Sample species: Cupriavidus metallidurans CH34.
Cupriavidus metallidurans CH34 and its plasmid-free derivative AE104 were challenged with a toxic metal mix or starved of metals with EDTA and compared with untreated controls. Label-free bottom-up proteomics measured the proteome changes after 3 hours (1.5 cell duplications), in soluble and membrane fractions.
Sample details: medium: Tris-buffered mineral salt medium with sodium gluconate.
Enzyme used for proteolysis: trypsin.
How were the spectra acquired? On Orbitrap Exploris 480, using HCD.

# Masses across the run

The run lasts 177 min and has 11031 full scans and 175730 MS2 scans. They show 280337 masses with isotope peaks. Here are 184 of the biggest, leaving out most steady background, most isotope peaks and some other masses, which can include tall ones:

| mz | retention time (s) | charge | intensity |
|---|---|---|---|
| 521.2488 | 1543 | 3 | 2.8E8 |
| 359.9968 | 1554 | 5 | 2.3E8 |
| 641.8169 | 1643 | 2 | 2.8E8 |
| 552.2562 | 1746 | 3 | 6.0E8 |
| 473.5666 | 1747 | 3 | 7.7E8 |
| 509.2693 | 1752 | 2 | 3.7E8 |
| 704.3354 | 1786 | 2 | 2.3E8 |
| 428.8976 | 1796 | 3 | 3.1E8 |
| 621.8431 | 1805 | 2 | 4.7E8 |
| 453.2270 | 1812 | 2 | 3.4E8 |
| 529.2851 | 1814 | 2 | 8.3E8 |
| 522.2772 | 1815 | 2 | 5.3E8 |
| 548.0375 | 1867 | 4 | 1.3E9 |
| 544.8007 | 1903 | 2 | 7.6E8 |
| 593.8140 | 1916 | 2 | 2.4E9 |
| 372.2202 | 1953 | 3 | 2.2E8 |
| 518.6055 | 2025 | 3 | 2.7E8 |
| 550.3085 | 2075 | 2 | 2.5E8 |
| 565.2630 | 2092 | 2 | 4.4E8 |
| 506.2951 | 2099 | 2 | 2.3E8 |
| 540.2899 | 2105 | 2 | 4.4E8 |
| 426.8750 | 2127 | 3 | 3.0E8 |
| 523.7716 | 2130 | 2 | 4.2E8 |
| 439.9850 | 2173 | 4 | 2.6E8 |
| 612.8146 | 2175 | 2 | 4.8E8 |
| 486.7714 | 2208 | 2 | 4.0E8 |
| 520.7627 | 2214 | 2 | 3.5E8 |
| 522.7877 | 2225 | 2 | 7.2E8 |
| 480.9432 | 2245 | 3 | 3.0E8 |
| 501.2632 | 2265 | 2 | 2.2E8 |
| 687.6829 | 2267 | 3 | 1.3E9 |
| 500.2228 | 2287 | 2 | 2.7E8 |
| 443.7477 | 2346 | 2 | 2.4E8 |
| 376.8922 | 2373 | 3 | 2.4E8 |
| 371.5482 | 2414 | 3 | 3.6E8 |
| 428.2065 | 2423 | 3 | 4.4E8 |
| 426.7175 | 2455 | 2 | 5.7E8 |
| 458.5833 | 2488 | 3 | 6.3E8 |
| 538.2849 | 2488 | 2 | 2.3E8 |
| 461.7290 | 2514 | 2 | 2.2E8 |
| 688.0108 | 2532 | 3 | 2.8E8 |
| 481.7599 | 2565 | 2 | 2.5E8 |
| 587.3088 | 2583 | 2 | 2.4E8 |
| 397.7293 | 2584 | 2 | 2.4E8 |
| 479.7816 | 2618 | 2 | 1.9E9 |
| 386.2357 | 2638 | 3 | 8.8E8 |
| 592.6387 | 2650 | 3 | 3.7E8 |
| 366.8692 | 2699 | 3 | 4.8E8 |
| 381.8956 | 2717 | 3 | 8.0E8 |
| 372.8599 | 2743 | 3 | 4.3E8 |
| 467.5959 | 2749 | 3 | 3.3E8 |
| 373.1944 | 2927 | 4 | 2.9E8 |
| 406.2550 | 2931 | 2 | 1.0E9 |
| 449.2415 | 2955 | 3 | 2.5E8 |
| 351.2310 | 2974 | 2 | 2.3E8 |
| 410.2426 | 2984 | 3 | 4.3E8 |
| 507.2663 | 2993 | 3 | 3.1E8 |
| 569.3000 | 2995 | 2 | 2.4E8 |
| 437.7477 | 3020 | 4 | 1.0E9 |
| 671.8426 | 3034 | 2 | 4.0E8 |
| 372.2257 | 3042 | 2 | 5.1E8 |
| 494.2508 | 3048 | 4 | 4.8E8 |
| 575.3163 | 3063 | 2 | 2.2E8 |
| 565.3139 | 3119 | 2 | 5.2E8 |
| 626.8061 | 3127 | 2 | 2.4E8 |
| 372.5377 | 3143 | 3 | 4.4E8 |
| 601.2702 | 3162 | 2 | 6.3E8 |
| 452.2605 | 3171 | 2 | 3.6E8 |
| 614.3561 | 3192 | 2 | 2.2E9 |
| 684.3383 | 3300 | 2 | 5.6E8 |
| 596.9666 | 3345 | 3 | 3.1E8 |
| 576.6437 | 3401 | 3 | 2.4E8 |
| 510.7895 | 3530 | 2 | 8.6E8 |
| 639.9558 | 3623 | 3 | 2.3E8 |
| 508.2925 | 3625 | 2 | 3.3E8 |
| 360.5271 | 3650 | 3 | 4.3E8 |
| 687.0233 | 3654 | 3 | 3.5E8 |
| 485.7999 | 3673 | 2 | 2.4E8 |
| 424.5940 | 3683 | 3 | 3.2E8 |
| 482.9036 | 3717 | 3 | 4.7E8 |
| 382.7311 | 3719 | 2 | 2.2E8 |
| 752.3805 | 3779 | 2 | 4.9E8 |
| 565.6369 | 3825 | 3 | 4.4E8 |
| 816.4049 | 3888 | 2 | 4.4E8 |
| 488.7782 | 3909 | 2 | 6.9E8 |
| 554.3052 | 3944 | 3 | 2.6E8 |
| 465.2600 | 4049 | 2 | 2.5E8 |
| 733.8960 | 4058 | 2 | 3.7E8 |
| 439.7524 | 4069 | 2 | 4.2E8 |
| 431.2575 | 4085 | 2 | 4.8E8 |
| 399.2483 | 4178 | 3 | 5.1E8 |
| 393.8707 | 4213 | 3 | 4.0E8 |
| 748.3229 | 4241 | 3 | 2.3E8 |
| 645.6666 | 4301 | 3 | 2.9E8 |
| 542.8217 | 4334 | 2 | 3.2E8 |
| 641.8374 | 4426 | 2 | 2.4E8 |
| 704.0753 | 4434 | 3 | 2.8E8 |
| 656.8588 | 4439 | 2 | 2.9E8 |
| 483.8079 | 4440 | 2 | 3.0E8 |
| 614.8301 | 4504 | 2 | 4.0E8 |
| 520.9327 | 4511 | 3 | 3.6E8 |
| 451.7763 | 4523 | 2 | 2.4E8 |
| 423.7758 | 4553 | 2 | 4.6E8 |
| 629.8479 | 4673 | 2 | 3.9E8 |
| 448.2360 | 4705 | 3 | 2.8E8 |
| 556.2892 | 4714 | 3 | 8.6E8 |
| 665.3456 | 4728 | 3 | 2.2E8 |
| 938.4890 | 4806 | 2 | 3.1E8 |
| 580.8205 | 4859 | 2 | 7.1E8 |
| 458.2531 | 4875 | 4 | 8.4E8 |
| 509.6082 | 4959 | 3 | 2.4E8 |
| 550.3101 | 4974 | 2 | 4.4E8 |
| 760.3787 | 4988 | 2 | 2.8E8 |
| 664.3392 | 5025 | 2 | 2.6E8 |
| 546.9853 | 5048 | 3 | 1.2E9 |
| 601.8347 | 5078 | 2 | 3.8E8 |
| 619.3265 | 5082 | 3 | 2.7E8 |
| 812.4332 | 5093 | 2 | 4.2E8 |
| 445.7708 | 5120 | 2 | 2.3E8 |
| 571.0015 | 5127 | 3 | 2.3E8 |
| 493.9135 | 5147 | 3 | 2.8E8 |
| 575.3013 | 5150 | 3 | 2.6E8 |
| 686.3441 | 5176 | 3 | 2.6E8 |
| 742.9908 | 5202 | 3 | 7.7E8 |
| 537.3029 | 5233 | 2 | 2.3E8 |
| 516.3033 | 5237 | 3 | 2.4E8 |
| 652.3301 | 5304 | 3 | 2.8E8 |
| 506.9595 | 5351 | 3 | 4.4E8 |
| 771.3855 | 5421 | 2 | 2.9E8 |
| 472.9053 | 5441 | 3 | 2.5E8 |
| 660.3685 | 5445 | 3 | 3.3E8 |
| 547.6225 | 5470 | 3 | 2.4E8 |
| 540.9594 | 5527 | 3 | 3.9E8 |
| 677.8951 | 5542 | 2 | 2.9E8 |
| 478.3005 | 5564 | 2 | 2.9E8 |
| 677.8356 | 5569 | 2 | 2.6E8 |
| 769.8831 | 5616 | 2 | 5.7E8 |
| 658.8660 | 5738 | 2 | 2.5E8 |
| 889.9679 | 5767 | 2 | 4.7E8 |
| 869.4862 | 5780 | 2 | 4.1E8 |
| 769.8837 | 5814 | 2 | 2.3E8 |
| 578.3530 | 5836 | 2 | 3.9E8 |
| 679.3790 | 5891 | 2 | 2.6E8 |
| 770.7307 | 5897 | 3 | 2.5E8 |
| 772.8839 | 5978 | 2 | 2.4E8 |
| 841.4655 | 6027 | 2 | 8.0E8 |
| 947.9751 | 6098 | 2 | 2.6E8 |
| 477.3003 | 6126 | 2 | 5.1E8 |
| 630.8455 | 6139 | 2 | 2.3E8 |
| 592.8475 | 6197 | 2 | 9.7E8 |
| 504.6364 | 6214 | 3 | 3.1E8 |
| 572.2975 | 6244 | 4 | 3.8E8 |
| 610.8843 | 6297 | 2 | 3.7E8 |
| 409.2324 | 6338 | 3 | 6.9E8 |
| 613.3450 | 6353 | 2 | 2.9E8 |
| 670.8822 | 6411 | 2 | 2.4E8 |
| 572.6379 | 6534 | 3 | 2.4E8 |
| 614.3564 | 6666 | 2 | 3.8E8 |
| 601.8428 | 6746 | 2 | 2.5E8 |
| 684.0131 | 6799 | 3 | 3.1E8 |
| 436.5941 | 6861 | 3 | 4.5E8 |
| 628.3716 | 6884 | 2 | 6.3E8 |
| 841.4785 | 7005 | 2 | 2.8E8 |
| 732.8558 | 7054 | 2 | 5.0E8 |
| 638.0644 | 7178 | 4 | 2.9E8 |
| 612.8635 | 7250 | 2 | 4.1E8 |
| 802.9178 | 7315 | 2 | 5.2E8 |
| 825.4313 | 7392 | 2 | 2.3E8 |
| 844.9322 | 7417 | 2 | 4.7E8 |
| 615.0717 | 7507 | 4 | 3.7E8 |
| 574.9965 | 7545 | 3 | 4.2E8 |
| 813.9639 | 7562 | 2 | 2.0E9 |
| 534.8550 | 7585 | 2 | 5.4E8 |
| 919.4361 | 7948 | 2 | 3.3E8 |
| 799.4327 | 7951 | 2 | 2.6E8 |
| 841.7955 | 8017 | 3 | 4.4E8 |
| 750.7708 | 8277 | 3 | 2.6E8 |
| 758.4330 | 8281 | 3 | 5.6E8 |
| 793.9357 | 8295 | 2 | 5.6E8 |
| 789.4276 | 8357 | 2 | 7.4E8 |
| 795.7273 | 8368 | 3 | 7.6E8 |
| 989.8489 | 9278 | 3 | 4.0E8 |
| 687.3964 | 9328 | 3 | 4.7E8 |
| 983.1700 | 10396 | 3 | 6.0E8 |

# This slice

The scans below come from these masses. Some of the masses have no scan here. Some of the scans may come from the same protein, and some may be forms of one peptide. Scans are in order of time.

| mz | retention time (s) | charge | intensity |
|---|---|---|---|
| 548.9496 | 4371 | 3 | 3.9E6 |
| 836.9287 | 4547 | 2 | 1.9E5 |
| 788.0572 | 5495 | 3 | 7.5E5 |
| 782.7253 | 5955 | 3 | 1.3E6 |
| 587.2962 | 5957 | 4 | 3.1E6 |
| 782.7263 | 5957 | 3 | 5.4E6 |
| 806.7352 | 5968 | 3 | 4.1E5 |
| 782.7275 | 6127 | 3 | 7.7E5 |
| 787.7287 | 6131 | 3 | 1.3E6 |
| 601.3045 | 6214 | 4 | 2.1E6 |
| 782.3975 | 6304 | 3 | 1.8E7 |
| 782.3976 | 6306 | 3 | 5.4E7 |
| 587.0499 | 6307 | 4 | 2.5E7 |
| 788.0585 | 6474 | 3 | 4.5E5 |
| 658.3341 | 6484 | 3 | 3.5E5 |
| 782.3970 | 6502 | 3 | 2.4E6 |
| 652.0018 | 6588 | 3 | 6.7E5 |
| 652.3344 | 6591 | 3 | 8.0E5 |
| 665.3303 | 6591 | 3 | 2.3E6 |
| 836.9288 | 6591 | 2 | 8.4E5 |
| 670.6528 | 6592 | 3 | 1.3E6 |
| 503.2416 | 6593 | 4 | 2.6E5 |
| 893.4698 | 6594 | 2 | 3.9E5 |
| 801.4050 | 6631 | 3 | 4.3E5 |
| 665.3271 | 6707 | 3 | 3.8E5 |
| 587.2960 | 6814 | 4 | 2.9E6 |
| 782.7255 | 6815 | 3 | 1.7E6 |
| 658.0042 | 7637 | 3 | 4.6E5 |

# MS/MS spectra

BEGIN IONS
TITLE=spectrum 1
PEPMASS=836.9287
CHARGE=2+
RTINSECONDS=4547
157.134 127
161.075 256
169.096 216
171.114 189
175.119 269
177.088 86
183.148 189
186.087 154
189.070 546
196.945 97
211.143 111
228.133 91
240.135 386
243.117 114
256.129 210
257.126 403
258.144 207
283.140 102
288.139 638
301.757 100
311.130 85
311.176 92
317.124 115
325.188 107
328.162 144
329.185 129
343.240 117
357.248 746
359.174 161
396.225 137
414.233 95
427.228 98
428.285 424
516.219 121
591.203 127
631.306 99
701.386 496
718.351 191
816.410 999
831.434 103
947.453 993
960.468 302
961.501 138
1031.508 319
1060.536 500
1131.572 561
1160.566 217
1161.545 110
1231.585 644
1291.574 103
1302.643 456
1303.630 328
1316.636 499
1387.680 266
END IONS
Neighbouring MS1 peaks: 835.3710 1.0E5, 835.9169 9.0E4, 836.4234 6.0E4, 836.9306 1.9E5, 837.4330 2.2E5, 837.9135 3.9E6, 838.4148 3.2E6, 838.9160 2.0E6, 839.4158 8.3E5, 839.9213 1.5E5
Peak assignments: b2-H2O 169.096, y1 175.119, b3-H2O 240.135, internal NAA 257.126, b3 258.144, internal NAAA 328.162, y6 631.306, y7 718.351, y8 831.434, y9 960.468, y10 1031.508, y11 1160.566, y12 1231.585, y13 1302.643
Assignment: VSAIAAEAELSNAAAER, very high
From: Histone-like bacterial DNA-binding protein (hupB, Q1LE15)

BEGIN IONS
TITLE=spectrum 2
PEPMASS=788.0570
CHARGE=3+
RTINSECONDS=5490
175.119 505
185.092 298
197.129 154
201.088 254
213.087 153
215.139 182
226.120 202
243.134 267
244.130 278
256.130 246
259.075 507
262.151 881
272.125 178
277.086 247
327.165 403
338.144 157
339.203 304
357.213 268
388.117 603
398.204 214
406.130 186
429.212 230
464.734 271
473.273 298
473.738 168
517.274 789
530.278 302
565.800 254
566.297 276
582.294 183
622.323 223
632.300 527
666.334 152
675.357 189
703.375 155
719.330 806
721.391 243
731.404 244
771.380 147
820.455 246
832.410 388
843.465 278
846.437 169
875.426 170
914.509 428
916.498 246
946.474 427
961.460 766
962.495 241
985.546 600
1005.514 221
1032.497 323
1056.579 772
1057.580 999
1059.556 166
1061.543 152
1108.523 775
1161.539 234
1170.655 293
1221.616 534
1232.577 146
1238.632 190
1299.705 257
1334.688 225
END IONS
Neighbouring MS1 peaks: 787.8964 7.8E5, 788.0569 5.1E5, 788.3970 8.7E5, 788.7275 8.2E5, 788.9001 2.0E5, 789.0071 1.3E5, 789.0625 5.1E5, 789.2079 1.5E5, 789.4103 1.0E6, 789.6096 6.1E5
Peak assignments: y1 175.119, internal AAE 272.125, y4-NH3 429.212, b9-H2O 2+ 464.734, b9 2+ 473.738, y5 517.274, b10 2+ 530.278, b11 2+ 565.800, b11 2+ isotope 566.297, y6 632.300, y7 719.330, y8 832.410, b8 875.426, b9 946.474, y9 961.460, y10 1032.497, b10 1059.556, y11 1161.539, y12 1232.577
Assignment: M(ox)NKGELVSAIAAEAELSN(deam)AAAER, very high
From: Histone-like bacterial DNA-binding protein (hupB, Q1LE15)

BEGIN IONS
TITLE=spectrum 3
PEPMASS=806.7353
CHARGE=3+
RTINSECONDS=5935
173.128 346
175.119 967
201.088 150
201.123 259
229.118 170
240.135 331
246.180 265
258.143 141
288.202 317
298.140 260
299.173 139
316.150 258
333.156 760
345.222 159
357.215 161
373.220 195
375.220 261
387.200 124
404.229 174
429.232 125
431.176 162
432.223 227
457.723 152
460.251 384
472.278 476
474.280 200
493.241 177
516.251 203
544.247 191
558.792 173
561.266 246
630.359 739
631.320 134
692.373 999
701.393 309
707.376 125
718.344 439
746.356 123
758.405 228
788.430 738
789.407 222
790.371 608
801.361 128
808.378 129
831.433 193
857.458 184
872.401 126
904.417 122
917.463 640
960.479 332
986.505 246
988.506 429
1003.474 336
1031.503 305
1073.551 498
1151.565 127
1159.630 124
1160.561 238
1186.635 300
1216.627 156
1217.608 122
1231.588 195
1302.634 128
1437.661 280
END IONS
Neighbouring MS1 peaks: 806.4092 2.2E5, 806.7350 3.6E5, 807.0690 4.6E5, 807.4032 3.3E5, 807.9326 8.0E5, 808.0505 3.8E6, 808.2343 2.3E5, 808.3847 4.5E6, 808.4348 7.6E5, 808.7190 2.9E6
Peak assignments: y1 175.119, internal VSA-H2O 240.135, internal VSA 258.143, internal ELVS 429.232, b8-H2O 2+ 457.723, b9-H2O 2+ 493.241, y10 2+ 516.251, b10 2+ 558.792, y6 631.320, y7 718.344, b6 746.356, y8 831.433, y9 960.479, y20 2+ 986.505, b9 1003.474, y10 1031.503, y11 1160.561, y12 1231.588, y13 1302.634
Assignment: M(ox)NK(cam)GELVSAIAAEAELSNAAAER, low; alternatively (cam)-M(ox)NKGELVSAIAAEAELSNAAAER, very low
The peaks do not settle the modification site.
From: Histone-like bacterial DNA-binding protein (hupB, Q1LE15), if the peptide is right

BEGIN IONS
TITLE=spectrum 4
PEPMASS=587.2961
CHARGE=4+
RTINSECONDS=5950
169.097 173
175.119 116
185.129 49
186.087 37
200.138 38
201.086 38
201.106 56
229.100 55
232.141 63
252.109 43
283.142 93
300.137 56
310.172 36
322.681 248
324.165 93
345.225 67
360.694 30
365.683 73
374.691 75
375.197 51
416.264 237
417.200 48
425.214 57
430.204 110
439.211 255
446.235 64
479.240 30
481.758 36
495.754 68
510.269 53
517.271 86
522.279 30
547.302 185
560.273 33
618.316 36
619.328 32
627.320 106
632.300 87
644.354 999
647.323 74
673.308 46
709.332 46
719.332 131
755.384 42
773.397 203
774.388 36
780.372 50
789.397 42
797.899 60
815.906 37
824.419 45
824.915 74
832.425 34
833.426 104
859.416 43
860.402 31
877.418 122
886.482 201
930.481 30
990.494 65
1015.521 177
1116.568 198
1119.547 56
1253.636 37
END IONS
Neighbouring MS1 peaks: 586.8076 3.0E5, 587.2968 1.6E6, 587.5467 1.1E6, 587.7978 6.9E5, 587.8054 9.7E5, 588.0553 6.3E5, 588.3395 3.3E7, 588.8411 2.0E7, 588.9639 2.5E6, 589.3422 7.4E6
Compared with scan 2, this peptide measures about 15.99 Da lighter. Recurring here: scan 2's y1, y5, y6, y7 and y8. Moved by the same mass, divided by the ion's charge: scan 2's b9 to 930.481, b10 2+ to 522.279.
Peak assignments: y1 175.119, y3 375.197, y4 446.235, y5 517.271, b10 2+ 522.279, y6 632.300, y7 719.332, b7-NH3 755.384, y8 832.425, b9 930.481
Assignment: MNKGELVSAIAAEAELSN(deam)AAAER, high
From: Histone-like bacterial DNA-binding protein (hupB, Q1LE15)

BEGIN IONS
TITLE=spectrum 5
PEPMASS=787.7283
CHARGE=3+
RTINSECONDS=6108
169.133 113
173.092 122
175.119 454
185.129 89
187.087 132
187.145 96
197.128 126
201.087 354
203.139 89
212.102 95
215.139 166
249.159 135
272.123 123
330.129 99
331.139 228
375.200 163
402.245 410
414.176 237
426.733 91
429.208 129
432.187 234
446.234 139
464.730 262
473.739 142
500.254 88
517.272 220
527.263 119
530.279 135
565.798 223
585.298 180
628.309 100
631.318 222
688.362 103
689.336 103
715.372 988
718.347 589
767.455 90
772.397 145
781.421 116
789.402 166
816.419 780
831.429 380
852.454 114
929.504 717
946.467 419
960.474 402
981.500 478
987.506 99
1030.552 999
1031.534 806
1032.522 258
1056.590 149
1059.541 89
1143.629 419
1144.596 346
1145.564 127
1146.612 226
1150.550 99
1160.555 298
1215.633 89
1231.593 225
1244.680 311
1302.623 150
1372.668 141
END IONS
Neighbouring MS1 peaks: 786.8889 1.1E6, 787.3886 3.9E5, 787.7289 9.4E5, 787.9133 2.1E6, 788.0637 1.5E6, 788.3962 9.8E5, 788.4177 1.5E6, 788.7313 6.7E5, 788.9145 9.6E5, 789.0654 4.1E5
Relative to scan 2, this peptide measures about 0.99 Da lighter. The peaks in common include that scan's b9, b9 2+, b10, b10 2+, b11 2+, y1 and y5. Shifted by that mass: scan 2's y6 to 631.318, y7 to 718.347, y8 to 831.429, y9 to 960.474, y11 to 1160.555.
Peak assignments: y1 175.119, internal AAE 272.123, internal EAE 330.129, y3 375.200, y4-NH3 429.208, y4 446.234, b9-H2O 2+ 464.730, b9 2+ 473.739, y5-NH3 500.254, y5 517.272, b10 2+ 530.279, b11 2+ 565.798, y6 631.318, b6 689.336, y7 718.347, y8 831.429, b9 946.467, y9 960.474, b10 1059.541, y11 1160.555, y12 1231.593, y13 1302.623
Assignment: M(ox)NKGELVSAIAAEAELSNAAAER, very high
From: Histone-like bacterial DNA-binding protein (hupB, Q1LE15)
Likely also present: SGWTLTLTPTDAGVR [z=2] - b3 331.139, y4 402.245, b4 432.187, y7 715.372, y8 816.419, y9 929.504, y10 1030.552, y12 1244.680

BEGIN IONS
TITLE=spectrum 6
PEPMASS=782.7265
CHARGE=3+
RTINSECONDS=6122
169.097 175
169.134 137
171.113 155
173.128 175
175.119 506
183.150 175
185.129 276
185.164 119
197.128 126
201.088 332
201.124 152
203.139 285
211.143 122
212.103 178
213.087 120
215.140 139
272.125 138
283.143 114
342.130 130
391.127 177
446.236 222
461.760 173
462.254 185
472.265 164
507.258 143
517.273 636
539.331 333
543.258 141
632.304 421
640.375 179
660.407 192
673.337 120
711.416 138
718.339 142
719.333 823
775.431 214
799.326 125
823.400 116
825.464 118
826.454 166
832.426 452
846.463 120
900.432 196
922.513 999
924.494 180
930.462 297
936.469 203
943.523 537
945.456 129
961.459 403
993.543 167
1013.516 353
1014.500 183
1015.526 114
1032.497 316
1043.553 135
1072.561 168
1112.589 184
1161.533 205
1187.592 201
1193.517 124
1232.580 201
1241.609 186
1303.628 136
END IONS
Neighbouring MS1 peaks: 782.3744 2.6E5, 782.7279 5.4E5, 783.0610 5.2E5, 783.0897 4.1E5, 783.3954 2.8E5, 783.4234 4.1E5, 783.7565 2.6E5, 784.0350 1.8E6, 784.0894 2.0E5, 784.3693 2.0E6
Same neutral mass as scan 4, in a different charge state, but 3 min later. Shared peaks include that scan's b9, y1, y4, y5, y6, y7 and y8.
Peak assignments: y1 175.119, internal AAE 272.125, y4 446.236, y5 517.273, y6 632.304, b6 673.337, y7 719.333, y8 832.426, b9 930.462, y9 961.459, y10-H2O 1014.500, y10 1032.497, b10 1043.553, y11 1161.533, y12 1232.580, y13 1303.628
Assignment: MNKGELVSAIAAEAELSN(deam)AAAER, very high
From: Histone-like bacterial DNA-binding protein (hupB, Q1LE15)

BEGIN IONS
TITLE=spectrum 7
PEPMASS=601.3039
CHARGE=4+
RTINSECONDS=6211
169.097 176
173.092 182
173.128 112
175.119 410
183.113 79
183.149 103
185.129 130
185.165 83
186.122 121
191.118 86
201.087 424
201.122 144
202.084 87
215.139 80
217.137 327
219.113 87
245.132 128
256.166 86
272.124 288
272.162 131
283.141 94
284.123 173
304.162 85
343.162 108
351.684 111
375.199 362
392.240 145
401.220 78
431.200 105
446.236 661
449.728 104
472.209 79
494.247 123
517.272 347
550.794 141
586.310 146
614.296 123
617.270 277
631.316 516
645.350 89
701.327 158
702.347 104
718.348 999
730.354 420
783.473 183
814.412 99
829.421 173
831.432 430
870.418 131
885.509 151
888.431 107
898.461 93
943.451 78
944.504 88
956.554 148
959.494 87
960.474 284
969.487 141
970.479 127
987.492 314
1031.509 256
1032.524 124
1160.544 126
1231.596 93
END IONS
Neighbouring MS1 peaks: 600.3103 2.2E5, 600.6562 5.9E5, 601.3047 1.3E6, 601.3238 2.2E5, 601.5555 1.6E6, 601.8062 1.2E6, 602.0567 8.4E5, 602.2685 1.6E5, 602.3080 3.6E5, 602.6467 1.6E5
Against scan 5, this peptide measures about 41.02 Da heavier. Shared peaks include scan 5's y4, y5, y6, y7, y8, y9, y11 and y12. Shifted by that mass, divided by the ion's charge: scan 5's b6 to 730.354, b9 to 987.492, b9 2+ to 494.247, b10 2+ to 550.794, b11 2+ to 586.310.
Peak assignments: internal AE-CO 173.092, internal LS-CO 173.128, y1 175.119, internal LS-H2O 183.113, internal AI 185.129, internal AE 201.087, internal LS 201.122, internal SN 202.084, internal AIA 256.166, internal AAE 272.124, internal SAI 272.162, y2 304.162, internal AAEA 343.162, y3 375.199, y4 446.236, b8-H2O 2+ 449.728, b9 2+ 494.247, y5 517.272, b10 2+ 550.794, b11 2+ 586.310, b5 617.270, y6 631.316, y7-NH3 701.327, y7 718.348, b6 730.354, y8-NH3 814.412, b7 829.421, y8 831.432, y9-NH3 943.451, a9 959.494, y9 960.474, b9-H2O 969.487, b9 987.492, y10 1031.509, y11 1160.544, y12 1231.596
Assignment: MNK(cam)GELVSAIAAEAELSNAAAER, low; alternatively (cam)-MNKGELVSAIAAEAELSNAAAER, very low
The peaks do not settle the modification site.
From: Histone-like bacterial DNA-binding protein (hupB, Q1LE15), if the peptide is right

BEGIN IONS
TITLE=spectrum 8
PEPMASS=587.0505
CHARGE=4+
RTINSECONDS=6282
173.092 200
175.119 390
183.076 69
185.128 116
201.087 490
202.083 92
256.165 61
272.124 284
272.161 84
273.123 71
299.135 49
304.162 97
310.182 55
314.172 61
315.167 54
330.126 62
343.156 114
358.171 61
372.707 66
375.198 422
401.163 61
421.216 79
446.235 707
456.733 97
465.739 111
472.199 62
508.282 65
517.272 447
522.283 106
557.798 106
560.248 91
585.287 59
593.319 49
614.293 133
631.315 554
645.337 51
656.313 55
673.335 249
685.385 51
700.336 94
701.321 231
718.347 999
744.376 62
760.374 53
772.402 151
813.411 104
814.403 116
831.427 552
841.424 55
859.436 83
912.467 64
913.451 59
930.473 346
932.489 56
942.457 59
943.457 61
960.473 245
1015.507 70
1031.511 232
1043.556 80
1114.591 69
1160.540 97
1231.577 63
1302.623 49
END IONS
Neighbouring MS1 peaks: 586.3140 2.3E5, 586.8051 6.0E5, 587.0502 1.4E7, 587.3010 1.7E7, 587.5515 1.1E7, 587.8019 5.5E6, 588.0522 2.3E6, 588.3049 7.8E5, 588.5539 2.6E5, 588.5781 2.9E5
Relative to scan 4, the neutral mass is about 0.98 Da lighter. Shared peaks include that scan's b9, b10 2+, y1, y3, y4 and y5. Moved by the same mass: that scan's y6 to 631.315, y7 to 718.347, y8 to 831.427.
Peak assignments: internal AE-CO 173.092, y1 175.119, internal AE-H2O 183.076, internal AI 185.128, internal AE 201.087, internal SN 202.083, internal AIA 256.165, internal AAE 272.124, internal SAI 272.161, y2 304.162, internal AEL 314.172, internal KGE 315.167, y3-NH3 358.171, y3 375.198, internal AEAE 401.163, b8-H2O 2+ 421.216, y4 446.235, b9-H2O 2+ 456.733, b9 2+ 465.739, y5 517.272, b10 2+ 522.283, b11 2+ 557.798, b5 560.248, b12 2+ 593.319, y6-NH3 614.293, y6 631.315, a6 645.337, b6-NH3 656.313, b6 673.335, y7-H2O 700.336, y7-NH3 701.321, y7 718.347, b7 772.402, y8-NH3 814.403, y8 831.427, b8-H2O 841.424, b8 859.436, b9-H2O 912.467, b9-NH3 913.451, b9 930.473, y9-H2O 942.457, y9-NH3 943.457, y9 960.473, y10 1031.511, b10 1043.556, b11 1114.591, y13 1302.623
Assignment: MNKGELVSAIAAEAELSNAAAER, very high
From: Histone-like bacterial DNA-binding protein (hupB, Q1LE15)

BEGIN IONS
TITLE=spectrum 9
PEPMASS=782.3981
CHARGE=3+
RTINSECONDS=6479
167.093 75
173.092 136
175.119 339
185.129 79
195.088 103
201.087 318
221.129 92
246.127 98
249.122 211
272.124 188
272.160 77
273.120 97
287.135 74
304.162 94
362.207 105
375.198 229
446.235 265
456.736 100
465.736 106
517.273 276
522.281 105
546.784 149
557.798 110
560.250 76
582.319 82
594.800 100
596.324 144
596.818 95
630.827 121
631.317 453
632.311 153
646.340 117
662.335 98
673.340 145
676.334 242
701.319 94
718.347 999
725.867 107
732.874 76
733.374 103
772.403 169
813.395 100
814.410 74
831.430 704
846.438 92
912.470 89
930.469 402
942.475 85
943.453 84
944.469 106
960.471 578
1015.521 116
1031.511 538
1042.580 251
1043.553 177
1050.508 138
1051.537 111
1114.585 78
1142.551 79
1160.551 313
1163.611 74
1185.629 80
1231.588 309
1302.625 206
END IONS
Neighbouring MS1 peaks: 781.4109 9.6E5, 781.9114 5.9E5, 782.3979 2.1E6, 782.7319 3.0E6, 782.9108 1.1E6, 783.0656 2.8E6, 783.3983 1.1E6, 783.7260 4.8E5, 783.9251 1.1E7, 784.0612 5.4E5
Same neutral mass as scan 8, in a different charge state, but 3 min later. Recurring here: that scan's y4, y5, y6, y7, y8, y9, y10 and y13.
Peak assignments: internal AE-CO 173.092, y1 175.119, internal AI 185.129, internal AE 201.087, internal AAE 272.124, internal SAI 272.160, internal SNA 273.120, y2-NH3 287.135, y2 304.162, y3 375.198, y4 446.235, b9-H2O 2+ 456.736, b9 2+ 465.736, y5 517.273, b10 2+ 522.281, b11 2+ 557.798, b5 560.250, y6 631.317, b6 673.340, y7-NH3 701.319, y7 718.347, b7 772.403, y8 831.430, b9 930.469, y9-NH3 943.453, y9 960.471, y10 1031.511, b10 1043.553, b11 1114.585, y11-H2O 1142.551, y11 1160.551, b12 1185.629, y12 1231.588, y13 1302.625
Assignment: MNKGELVSAIAAEAELSNAAAER, very high
From: Histone-like bacterial DNA-binding protein (hupB, Q1LE15)

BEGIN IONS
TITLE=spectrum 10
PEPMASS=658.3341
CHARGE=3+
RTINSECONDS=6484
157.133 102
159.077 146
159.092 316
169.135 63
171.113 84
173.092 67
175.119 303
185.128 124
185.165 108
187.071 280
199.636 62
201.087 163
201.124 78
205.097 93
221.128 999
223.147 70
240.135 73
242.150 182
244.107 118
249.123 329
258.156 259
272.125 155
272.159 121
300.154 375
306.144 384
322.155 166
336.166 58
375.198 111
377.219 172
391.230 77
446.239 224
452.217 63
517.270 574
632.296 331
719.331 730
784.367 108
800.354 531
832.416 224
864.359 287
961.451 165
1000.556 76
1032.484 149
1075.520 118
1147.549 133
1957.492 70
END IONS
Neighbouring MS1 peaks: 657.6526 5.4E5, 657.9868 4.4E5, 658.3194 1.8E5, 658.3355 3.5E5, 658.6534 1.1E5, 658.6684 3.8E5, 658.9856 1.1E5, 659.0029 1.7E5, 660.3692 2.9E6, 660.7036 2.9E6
Relative to scan 4, this peptide measures about 373.17 Da lighter. Shared peaks include that scan's y1, y3, y4, y5, y6, y7 and y8.
Peak assignments: a2 159.077, y1 175.119, b2 187.071, internal AAE 272.125, a3 272.159, b3 300.154, y3 375.198, y4 446.239, y5 517.270, y6 632.296, y7 719.331, y8 832.416, y9 961.451, y10 1032.484
Assignment: GELVSAIAAEAELSN(deam)AAAER, very high
From: Histone-like bacterial DNA-binding protein (hupB, Q1LE15)

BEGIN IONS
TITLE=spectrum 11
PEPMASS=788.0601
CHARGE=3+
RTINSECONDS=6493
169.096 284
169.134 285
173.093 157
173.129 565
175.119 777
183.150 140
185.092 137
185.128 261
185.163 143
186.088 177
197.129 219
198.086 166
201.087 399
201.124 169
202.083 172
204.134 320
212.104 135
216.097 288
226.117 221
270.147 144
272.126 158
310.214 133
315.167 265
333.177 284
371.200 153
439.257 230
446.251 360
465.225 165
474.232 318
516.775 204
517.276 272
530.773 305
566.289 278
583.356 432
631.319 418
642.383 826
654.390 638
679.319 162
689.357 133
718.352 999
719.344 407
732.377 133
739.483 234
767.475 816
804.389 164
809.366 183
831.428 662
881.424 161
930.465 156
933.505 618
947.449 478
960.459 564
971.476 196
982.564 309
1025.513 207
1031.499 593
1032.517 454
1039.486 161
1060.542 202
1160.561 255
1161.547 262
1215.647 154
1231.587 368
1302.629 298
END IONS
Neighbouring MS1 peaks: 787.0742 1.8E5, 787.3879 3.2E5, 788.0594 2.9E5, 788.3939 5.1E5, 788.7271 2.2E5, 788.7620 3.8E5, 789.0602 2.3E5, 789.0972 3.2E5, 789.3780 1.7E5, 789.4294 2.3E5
Against scan 5, the neutral mass is about 1.00 Da heavier. Shared peaks include that scan's y5, y6, y7, y8, y9, y11, y12 and y13. Moved by the same mass, divided by the ion's charge: that scan's b9 to 947.449, b9 2+ to 474.232, b10 to 1060.542, b10 2+ to 530.773, b11 2+ to 566.289.
Peak assignments: y1 175.119, internal AAE 272.126, internal KGE 315.167, b9-H2O 2+ 465.225, b9 2+ 474.232, y5 517.276, b10 2+ 530.773, b11 2+ 566.289, y6 631.319, y7 718.352, y8 831.428, b9 947.449, y9 960.459, y10 1031.499, b10 1060.542, y11 1160.561, y12 1231.587, y13 1302.629
Assignment: M(ox)N(deam)KGELVSAIAAEAELSNAAAER, high
From: Histone-like bacterial DNA-binding protein (hupB, Q1LE15)

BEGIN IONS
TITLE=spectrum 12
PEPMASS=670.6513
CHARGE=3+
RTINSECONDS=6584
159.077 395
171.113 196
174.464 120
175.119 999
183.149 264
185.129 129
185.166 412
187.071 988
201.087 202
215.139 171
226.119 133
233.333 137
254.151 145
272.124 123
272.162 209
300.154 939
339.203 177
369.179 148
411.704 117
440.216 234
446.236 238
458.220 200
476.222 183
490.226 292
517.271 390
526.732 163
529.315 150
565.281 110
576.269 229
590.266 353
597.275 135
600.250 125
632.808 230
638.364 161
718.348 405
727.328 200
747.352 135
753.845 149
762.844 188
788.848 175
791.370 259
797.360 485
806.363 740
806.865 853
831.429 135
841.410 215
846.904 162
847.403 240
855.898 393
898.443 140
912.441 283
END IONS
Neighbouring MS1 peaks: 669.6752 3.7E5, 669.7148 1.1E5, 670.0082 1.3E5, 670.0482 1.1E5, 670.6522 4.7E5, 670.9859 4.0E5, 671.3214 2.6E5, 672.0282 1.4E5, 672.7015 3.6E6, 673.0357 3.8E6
Compared with scan 10, this peptide measures about 36.95 Da heavier. The peaks in common include scan 10's b2, b3, y1, y4 and y5.
Peak assignments: a2 159.077, y1 175.119, internal AI 185.129, b2 187.071, internal AE 201.087, internal AAE 272.124, a3 272.162, b3 300.154, y4 446.236, y5 517.271, y7 718.348, y14 2+ 727.328, y15-H2O 2+ 753.845, y15 2+ 762.844, y16-H2O 2+ 797.360, y16 2+ 806.363, y16 2+ isotope 806.865, y8 831.429, y17-H2O 2+ 846.904, y17-H2O 2+ isotope 847.403, y17 2+ 855.898, y18 2+ 912.441
Assignment: GELVSAIAAEAELSNAAAER with a calcium ion in place of two protons (+37.947 Da); the site is not settled, high
From: Histone-like bacterial DNA-binding protein (hupB, Q1LE15)

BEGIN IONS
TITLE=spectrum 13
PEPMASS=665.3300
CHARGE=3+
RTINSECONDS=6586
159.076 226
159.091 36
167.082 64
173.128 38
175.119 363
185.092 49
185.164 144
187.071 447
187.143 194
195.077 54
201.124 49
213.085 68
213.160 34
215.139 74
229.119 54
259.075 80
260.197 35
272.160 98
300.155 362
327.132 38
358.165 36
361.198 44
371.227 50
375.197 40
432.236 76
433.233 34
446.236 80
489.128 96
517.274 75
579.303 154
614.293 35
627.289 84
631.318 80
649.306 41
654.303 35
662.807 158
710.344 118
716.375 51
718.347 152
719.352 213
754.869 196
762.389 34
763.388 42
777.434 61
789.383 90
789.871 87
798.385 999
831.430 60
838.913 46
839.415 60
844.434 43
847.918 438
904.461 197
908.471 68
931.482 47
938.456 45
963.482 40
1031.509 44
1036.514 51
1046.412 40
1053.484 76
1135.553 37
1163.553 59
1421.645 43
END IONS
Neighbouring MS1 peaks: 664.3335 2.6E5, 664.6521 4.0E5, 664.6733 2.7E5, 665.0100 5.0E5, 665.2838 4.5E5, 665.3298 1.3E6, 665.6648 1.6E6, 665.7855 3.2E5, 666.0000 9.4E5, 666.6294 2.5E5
Relative to scan 12, this peptide measures about 15.96 Da lighter. The peaks in common include that scan's b2, b3, y1, y4, y5, y7 and y8. Moved by the same mass, divided by the ion's charge: scan 12's y14 2+ to 719.352, y15 2+ to 754.869, y16 2+ to 798.385, y17 2+ to 847.918, y18 2+ to 904.461.
Peak assignments: a2 159.076, internal LS-CO 173.128, y1 175.119, internal LV-CO 185.164, b2 187.071, internal LS 201.124, internal LV 213.160, a3 272.160, b3 300.155, internal LVSA 371.227, y3 375.197, y4 446.236, y5 517.274, y6-NH3 614.293, y12 2+ 627.289, y6 631.318, y13 2+ 662.807, y14-H2O 2+ 710.344, y7 718.347, y14 2+ 719.352, y15 2+ 754.869, y16-H2O 2+ 789.383, y16-NH3 2+ 789.871, y16 2+ 798.385, y8 831.430, y17-H2O 2+ 838.913, y17-H2O 2+ isotope 839.415, y17 2+ 847.918, y18 2+ 904.461, b10 963.482, y10 1031.509, a12 1135.553, b12 1163.553
Assignment: GELVSAIAAEAELSNAAAER with a sodium ion in place of a proton (+21.982 Da) (unlocalised), high
From: Histone-like bacterial DNA-binding protein (hupB, Q1LE15)

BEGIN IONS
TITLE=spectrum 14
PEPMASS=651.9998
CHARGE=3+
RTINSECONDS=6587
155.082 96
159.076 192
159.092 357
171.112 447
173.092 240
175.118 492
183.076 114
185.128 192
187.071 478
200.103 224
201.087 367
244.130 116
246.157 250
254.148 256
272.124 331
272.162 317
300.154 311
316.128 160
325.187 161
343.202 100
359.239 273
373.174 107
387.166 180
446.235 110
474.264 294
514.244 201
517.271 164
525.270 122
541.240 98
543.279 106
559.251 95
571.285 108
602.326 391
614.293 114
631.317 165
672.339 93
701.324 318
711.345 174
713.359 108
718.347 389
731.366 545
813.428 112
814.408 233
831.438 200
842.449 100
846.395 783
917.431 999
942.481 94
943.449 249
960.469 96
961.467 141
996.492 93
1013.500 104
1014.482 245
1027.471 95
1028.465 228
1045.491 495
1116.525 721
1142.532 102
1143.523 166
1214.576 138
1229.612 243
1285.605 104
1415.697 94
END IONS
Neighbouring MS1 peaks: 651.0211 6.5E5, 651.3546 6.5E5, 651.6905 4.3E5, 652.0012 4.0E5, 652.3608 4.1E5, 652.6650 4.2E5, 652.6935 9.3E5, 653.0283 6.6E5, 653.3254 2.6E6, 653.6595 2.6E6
Peak assignments: no ion series assigned
Assignment: unassigned

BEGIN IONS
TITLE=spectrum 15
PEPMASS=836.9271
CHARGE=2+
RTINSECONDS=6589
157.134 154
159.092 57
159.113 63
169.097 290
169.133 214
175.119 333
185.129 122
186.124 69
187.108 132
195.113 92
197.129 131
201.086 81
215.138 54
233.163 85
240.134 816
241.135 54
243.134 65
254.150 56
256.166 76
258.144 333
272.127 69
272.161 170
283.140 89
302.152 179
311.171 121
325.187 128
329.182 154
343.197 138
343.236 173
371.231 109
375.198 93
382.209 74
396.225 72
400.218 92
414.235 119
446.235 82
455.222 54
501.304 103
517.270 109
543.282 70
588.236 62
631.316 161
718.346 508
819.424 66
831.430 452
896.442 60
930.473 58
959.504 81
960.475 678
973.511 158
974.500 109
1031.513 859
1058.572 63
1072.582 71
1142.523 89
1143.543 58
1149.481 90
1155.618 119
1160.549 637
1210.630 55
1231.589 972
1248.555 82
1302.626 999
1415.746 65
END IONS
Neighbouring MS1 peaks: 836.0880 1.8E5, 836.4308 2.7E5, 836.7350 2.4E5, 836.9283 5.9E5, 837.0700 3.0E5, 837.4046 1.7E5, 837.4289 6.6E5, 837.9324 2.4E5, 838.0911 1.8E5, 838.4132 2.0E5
Same precursor as scan 1, but 34 min later. Recurring here: that scan's y6, y7, y8, y9, y10, y11, y12 and y13.
Peak assignments: internal AI-CO 157.134, a2 159.113, b2-H2O 169.097, y1 175.119, internal AI 185.129, b2 187.108, internal AE 201.086, internal EL-CO 215.138, b3-H2O 240.134, internal EL 243.134, internal SAI-H2O 254.150, internal AIA 256.166, b3 258.144, internal SAI 272.161, internal SAIA 343.197, a4 343.236, b4 371.231, y3 375.198, y4 446.235, y5 517.270, y6 631.316, y7 718.346, y8 831.430, y9 960.475, y10 1031.513, y11 1160.549, y12 1231.589, y13 1302.626
Assignment: VSAIAAEAELSNAAAER, very high
From: Histone-like bacterial DNA-binding protein (hupB, Q1LE15)

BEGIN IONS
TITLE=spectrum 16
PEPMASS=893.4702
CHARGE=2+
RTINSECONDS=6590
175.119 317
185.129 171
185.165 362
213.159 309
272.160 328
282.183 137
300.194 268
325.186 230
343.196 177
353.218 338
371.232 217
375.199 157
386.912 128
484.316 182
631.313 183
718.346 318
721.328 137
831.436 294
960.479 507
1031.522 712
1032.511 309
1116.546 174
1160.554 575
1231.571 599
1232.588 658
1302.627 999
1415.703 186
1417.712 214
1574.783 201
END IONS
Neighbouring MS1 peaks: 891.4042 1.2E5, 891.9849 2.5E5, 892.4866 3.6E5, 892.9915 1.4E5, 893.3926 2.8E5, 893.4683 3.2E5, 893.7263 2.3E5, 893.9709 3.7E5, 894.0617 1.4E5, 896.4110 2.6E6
Against scan 1, the neutral mass is about 113.08 Da heavier. Shared peaks include scan 1's y6, y7, y8, y9, y10, y11, y12 and y13. Moved by the same mass: that scan's b3 to 371.232 (b4 here).
Peak assignments: y1 175.119, internal AI 185.129, a2 185.165, b2 213.159, internal SAI 272.160, b3-H2O 282.183, b3 300.194, internal SAIA 343.196, b4-H2O 353.218, b4 371.232, y3 375.199, b5 484.316, y6 631.313, y7 718.346, y8 831.436, y9 960.479, y10 1031.522, y11 1160.554, y12 1231.571, y13 1302.627, y14 1415.703
Assignment: LVSAIAAEAELSNAAAER, very high
From: Histone-like bacterial DNA-binding protein (hupB, Q1LE15)

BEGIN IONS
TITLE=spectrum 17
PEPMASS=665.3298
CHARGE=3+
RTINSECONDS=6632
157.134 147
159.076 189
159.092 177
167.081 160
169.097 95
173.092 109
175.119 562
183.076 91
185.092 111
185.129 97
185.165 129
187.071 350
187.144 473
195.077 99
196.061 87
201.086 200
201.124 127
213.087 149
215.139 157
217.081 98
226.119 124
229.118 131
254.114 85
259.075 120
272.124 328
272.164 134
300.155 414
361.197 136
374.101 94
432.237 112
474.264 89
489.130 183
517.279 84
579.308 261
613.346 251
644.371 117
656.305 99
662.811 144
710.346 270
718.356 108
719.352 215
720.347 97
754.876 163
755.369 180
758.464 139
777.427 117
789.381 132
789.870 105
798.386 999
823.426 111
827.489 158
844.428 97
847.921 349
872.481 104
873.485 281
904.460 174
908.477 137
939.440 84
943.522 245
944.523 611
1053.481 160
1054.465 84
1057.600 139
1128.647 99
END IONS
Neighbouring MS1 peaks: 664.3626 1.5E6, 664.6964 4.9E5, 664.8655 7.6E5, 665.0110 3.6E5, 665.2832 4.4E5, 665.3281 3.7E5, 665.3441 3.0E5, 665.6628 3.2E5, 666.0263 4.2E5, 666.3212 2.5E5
The same precursor as scan 13. A modification may sit on another residue here, which would move the fragments between the two sites. Shared peaks include scan 13's y5, y7, y13 2+, y14 2+, y15 2+, y16 2+, y17 2+ and y18 2+.
Peak assignments: a2 159.076, y1 175.119, b2 187.071, internal AAE-H2O 254.114, internal AAE 272.124, a3 272.164, b3 300.155, y5 517.279, y13 2+ 662.811, y14-H2O 2+ 710.346, y7 718.356, y14 2+ 719.352, y15 2+ 754.876, y16-H2O 2+ 789.381, y16-NH3 2+ 789.870, y16 2+ 798.386, y17 2+ 847.921, y18 2+ 904.460, y10 1053.481
Assignment: GELVSAIAAEAELSNAAAER with a sodium ion in place of a proton (+21.982 Da); the site is not settled, high
From: Histone-like bacterial DNA-binding protein (hupB, Q1LE15)

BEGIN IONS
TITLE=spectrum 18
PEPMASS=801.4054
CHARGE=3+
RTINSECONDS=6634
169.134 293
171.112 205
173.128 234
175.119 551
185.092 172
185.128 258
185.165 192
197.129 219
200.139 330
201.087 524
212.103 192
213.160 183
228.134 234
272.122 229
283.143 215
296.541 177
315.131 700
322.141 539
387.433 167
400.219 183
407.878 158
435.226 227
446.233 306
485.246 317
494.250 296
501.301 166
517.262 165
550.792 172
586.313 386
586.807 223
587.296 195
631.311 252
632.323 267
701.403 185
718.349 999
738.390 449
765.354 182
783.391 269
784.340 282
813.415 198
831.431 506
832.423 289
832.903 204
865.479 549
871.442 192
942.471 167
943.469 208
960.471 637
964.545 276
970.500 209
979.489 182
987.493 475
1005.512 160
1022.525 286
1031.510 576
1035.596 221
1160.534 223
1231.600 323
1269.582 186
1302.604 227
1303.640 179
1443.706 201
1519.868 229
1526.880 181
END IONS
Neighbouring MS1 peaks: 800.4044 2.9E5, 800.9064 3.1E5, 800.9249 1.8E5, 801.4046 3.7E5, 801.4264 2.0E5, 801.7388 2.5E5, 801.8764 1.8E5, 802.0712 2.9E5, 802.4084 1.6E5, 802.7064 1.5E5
Compared with scan 8, the neutral mass is about 57.02 Da heavier. Shared peaks include that scan's y1, y4, y6, y7, y8, y9 and y10. Moved by the same mass, divided by the ion's charge: that scan's b9 to 987.493, b9 2+ to 494.250, b10 2+ to 550.792, b11 2+ to 586.313.
Peak assignments: y1 175.119, internal AAE 272.122, y4 446.233, b9-H2O 2+ 485.246, b9 2+ 494.250, b10 2+ 550.792, b11 2+ 586.313, y6 631.311, y7 718.349, y8-H2O 813.415, y8 831.431, y9-H2O 942.471, b18 2+ 943.469, y9 960.471, b9 987.493, b20-H2O 2+ 1005.512, y10 1031.510, y12 1231.600
Assignment: MNK(cam)GELVSAIAAEAELSNAAAER, low; alternatively (cam)-MNKGELVSAIAAEAELSNAAAER, very low
The peaks do not settle the modification site.
From: Histone-like bacterial DNA-binding protein (hupB, Q1LE15), if the peptide is right

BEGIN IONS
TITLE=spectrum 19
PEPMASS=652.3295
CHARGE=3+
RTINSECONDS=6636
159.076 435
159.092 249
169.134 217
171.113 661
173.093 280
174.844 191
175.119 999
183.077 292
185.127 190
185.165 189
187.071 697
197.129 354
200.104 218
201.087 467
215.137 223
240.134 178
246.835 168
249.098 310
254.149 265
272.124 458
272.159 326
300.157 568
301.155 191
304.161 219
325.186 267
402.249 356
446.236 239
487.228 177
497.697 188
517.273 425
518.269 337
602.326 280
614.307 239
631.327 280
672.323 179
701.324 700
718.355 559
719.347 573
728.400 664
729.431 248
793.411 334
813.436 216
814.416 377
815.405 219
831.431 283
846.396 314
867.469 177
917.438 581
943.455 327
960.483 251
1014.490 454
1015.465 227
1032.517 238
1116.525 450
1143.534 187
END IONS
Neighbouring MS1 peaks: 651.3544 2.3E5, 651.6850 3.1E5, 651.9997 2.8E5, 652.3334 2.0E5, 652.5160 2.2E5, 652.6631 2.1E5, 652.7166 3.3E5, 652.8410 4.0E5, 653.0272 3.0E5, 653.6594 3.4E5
Peak assignments: no ion series assigned
Assignment: no peptide assigned

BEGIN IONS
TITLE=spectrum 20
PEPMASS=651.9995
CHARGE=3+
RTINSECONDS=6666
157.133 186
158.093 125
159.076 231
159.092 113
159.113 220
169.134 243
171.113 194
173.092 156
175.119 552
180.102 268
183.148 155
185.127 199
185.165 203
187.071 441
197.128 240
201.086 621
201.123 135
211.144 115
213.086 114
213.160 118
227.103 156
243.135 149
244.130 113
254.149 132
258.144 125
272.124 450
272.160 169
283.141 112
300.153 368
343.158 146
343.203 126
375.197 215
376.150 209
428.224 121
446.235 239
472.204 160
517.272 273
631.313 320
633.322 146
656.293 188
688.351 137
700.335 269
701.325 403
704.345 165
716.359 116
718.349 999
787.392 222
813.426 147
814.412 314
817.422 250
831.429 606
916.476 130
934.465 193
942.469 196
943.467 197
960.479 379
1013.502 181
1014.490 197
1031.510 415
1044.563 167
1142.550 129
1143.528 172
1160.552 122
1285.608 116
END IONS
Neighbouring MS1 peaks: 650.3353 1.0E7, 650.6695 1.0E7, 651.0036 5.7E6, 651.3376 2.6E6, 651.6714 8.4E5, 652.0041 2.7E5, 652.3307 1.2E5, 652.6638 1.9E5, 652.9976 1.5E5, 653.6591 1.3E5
Peak assignments: no ion series assigned
Assignment: unassigned

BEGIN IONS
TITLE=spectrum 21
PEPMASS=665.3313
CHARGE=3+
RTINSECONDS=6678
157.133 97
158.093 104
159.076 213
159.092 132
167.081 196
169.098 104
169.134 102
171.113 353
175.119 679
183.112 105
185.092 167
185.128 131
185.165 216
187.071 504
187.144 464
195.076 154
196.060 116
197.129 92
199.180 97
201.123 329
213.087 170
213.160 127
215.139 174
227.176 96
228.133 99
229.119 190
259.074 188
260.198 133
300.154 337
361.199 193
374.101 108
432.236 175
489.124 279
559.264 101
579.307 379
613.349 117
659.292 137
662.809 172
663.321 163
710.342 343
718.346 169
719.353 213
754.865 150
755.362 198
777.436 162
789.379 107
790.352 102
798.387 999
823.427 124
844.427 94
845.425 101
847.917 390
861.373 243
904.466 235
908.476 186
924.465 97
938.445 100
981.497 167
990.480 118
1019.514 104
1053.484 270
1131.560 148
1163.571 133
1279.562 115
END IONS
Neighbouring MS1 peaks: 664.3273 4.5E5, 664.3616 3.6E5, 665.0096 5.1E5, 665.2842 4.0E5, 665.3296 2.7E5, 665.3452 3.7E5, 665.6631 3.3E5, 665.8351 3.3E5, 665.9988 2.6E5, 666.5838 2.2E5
Same precursor as scan 13, but 2 min later. A modification may sit on another residue here, which would move the fragments between the two sites. Recurring here: that scan's y1, y7, y13 2+, y14 2+, y15 2+, y16 2+, y17 2+ and y18 2+.
Peak assignments: y1-NH3 158.093, a2 159.076, y1 175.119, b2 187.071, b3 300.154, y13 2+ 662.809, y14-H2O 2+ 710.342, y7 718.346, y14 2+ 719.353, y15 2+ 754.865, y15 2+ isotope 755.362, y16-H2O 2+ 789.379, y16 2+ 798.387, y17 2+ 847.917, y18 2+ 904.466, y10 1053.484, b12 1163.571
Assignment: GELVSAIAAEAELSNAAAER, carrying a sodium ion in place of a proton (+21.982 Da) at an undetermined site, high
From: Histone-like bacterial DNA-binding protein (hupB, Q1LE15)

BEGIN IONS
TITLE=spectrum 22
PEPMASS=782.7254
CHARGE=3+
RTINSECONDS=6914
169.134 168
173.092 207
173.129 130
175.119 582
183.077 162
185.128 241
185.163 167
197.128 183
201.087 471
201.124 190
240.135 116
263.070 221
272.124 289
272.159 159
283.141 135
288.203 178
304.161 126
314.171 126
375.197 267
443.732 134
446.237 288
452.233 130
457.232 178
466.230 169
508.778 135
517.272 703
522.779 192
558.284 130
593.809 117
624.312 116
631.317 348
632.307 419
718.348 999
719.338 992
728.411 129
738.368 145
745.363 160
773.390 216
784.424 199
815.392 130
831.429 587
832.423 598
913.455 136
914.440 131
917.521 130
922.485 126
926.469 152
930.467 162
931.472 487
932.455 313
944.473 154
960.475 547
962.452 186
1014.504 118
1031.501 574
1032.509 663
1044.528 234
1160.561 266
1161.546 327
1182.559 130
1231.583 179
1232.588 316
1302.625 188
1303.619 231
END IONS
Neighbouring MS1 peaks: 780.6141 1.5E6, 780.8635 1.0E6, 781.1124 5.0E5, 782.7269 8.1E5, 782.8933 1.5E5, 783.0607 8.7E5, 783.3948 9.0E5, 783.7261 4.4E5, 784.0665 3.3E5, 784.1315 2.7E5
The same neutral mass as scan 4, at another charge, but 16 min later. A modification may sit on another residue here, which would move the fragments between the two sites. Recurring here: that scan's y1, y3, y4 and y5.
Peak assignments: internal AE-CO 173.092, internal LS-CO 173.129, y1 175.119, internal AE-H2O 183.077, internal AI 185.128, internal AE 201.087, internal LS 201.124, internal AAE 272.124, internal SAI 272.159, y2 304.161, internal AEL 314.171, y3 375.197, y4 446.237, b9-H2O 2+ 457.232, b9 2+ 466.230, y5 517.272, b10 2+ 522.779, b11 2+ 558.284, b12 2+ 593.809, y6 631.317, y7 718.348, b7 773.390, y8 831.429, b9-H2O 913.455, b9-NH3 914.440, b9 931.472, y9 960.475, y10 1031.501, y10 isotope 1032.509, b10 1044.528, y11 1160.561, y12 1231.583, y13 1302.625, y13 isotope 1303.619
Assignment: MN(deam)KGELVSAIAAEAELSNAAAER, high
From: Histone-like bacterial DNA-binding protein (hupB, Q1LE15)

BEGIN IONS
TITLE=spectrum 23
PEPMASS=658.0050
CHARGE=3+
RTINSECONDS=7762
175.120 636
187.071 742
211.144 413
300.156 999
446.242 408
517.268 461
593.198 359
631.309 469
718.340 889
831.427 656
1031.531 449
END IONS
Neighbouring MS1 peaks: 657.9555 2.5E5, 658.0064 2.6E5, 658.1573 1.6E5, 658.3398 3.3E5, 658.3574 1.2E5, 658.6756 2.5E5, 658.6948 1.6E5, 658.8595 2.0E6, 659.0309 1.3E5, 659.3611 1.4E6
Compared with scan 10, this peptide measures about 0.99 Da lighter. Recurring here: scan 10's b2, b3, y1, y4 and y5. Moved by the same mass: scan 10's y6 to 631.309, y7 to 718.340, y8 to 831.427.
Peak assignments: y1 175.120, b2 187.071, b3 300.156, y4 446.242, y5 517.268, y6 631.309, y7 718.340, y8 831.427, y10 1031.531
Assignment: GELVSAIAAEAELSNAAAER, high
From: Histone-like bacterial DNA-binding protein (hupB, Q1LE15)

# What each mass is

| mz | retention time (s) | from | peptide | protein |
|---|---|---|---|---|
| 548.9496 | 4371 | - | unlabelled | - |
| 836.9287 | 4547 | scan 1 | VSAIAAEAELSNAAAER | hupB |
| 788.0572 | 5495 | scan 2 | M(ox)NKGELVSAIAAEAELSN(deam)AAAER | hupB |
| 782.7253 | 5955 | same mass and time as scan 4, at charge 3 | MNKGELVSAIAAEAELSN(deam)AAAER | hupB |
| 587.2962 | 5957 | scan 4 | MNKGELVSAIAAEAELSN(deam)AAAER | hupB |
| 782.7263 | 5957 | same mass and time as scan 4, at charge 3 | MNKGELVSAIAAEAELSN(deam)AAAER | hupB |
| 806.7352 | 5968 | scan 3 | M(ox)NK(cam)GELVSAIAAEAELSNAAAER (only a guess) | hupB, if the peptide is right |
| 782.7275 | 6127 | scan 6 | MNKGELVSAIAAEAELSN(deam)AAAER | hupB |
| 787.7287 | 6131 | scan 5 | M(ox)NKGELVSAIAAEAELSNAAAER | hupB |
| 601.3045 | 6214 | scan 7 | MNK(cam)GELVSAIAAEAELSNAAAER (uncertain) | hupB, if the peptide is right |
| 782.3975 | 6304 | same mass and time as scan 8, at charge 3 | MNKGELVSAIAAEAELSNAAAER | hupB |
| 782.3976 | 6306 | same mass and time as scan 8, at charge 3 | MNKGELVSAIAAEAELSNAAAER | hupB |
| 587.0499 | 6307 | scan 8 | MNKGELVSAIAAEAELSNAAAER | hupB |
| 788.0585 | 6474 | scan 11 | M(ox)N(deam)KGELVSAIAAEAELSNAAAER | hupB |
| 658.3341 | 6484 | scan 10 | GELVSAIAAEAELSN(deam)AAAER | hupB |
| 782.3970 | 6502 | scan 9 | MNKGELVSAIAAEAELSNAAAER | hupB |
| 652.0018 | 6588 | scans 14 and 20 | unlabelled | - |
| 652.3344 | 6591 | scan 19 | unlabelled | - |
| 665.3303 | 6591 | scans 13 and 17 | GELVSAIAAEAELSNAAAER, carrying a sodium ion in place of a proton (+21.982 Da) at an undetermined site | hupB |
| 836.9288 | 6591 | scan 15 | VSAIAAEAELSNAAAER | hupB |
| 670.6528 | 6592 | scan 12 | GELVSAIAAEAELSNAAAER plus a calcium ion in place of two protons (+37.947 Da), site not determined | hupB |
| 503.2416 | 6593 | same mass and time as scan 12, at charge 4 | GELVSAIAAEAELSNAAAER + a calcium ion in place of two protons (+37.947 Da) (site open) | hupB |
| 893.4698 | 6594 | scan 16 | LVSAIAAEAELSNAAAER | hupB |
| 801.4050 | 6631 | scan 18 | MNK(cam)GELVSAIAAEAELSNAAAER (uncertain) | hupB, if the peptide is right |
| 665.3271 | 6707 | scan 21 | GELVSAIAAEAELSNAAAER and a sodium ion in place of a proton (+21.982 Da), position not fixed by the fragments | hupB |
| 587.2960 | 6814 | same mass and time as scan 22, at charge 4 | MN(deam)KGELVSAIAAEAELSNAAAER | hupB |
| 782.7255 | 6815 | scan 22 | MN(deam)KGELVSAIAAEAELSNAAAER | hupB |
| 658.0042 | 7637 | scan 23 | GELVSAIAAEAELSNAAAER | hupB |

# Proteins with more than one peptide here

- Scans 1, 2, 4, 5, 6, 8, 9, 10, 11, 12, 13, 15, 16, 17, 21, 22 and 23: 4 peptides of Histone-like bacterial DNA-binding protein (hupB, Q1LE15). These scans cover residues 1-23 of its 93 residues. Scans 3, 7 and 18 may belong here too.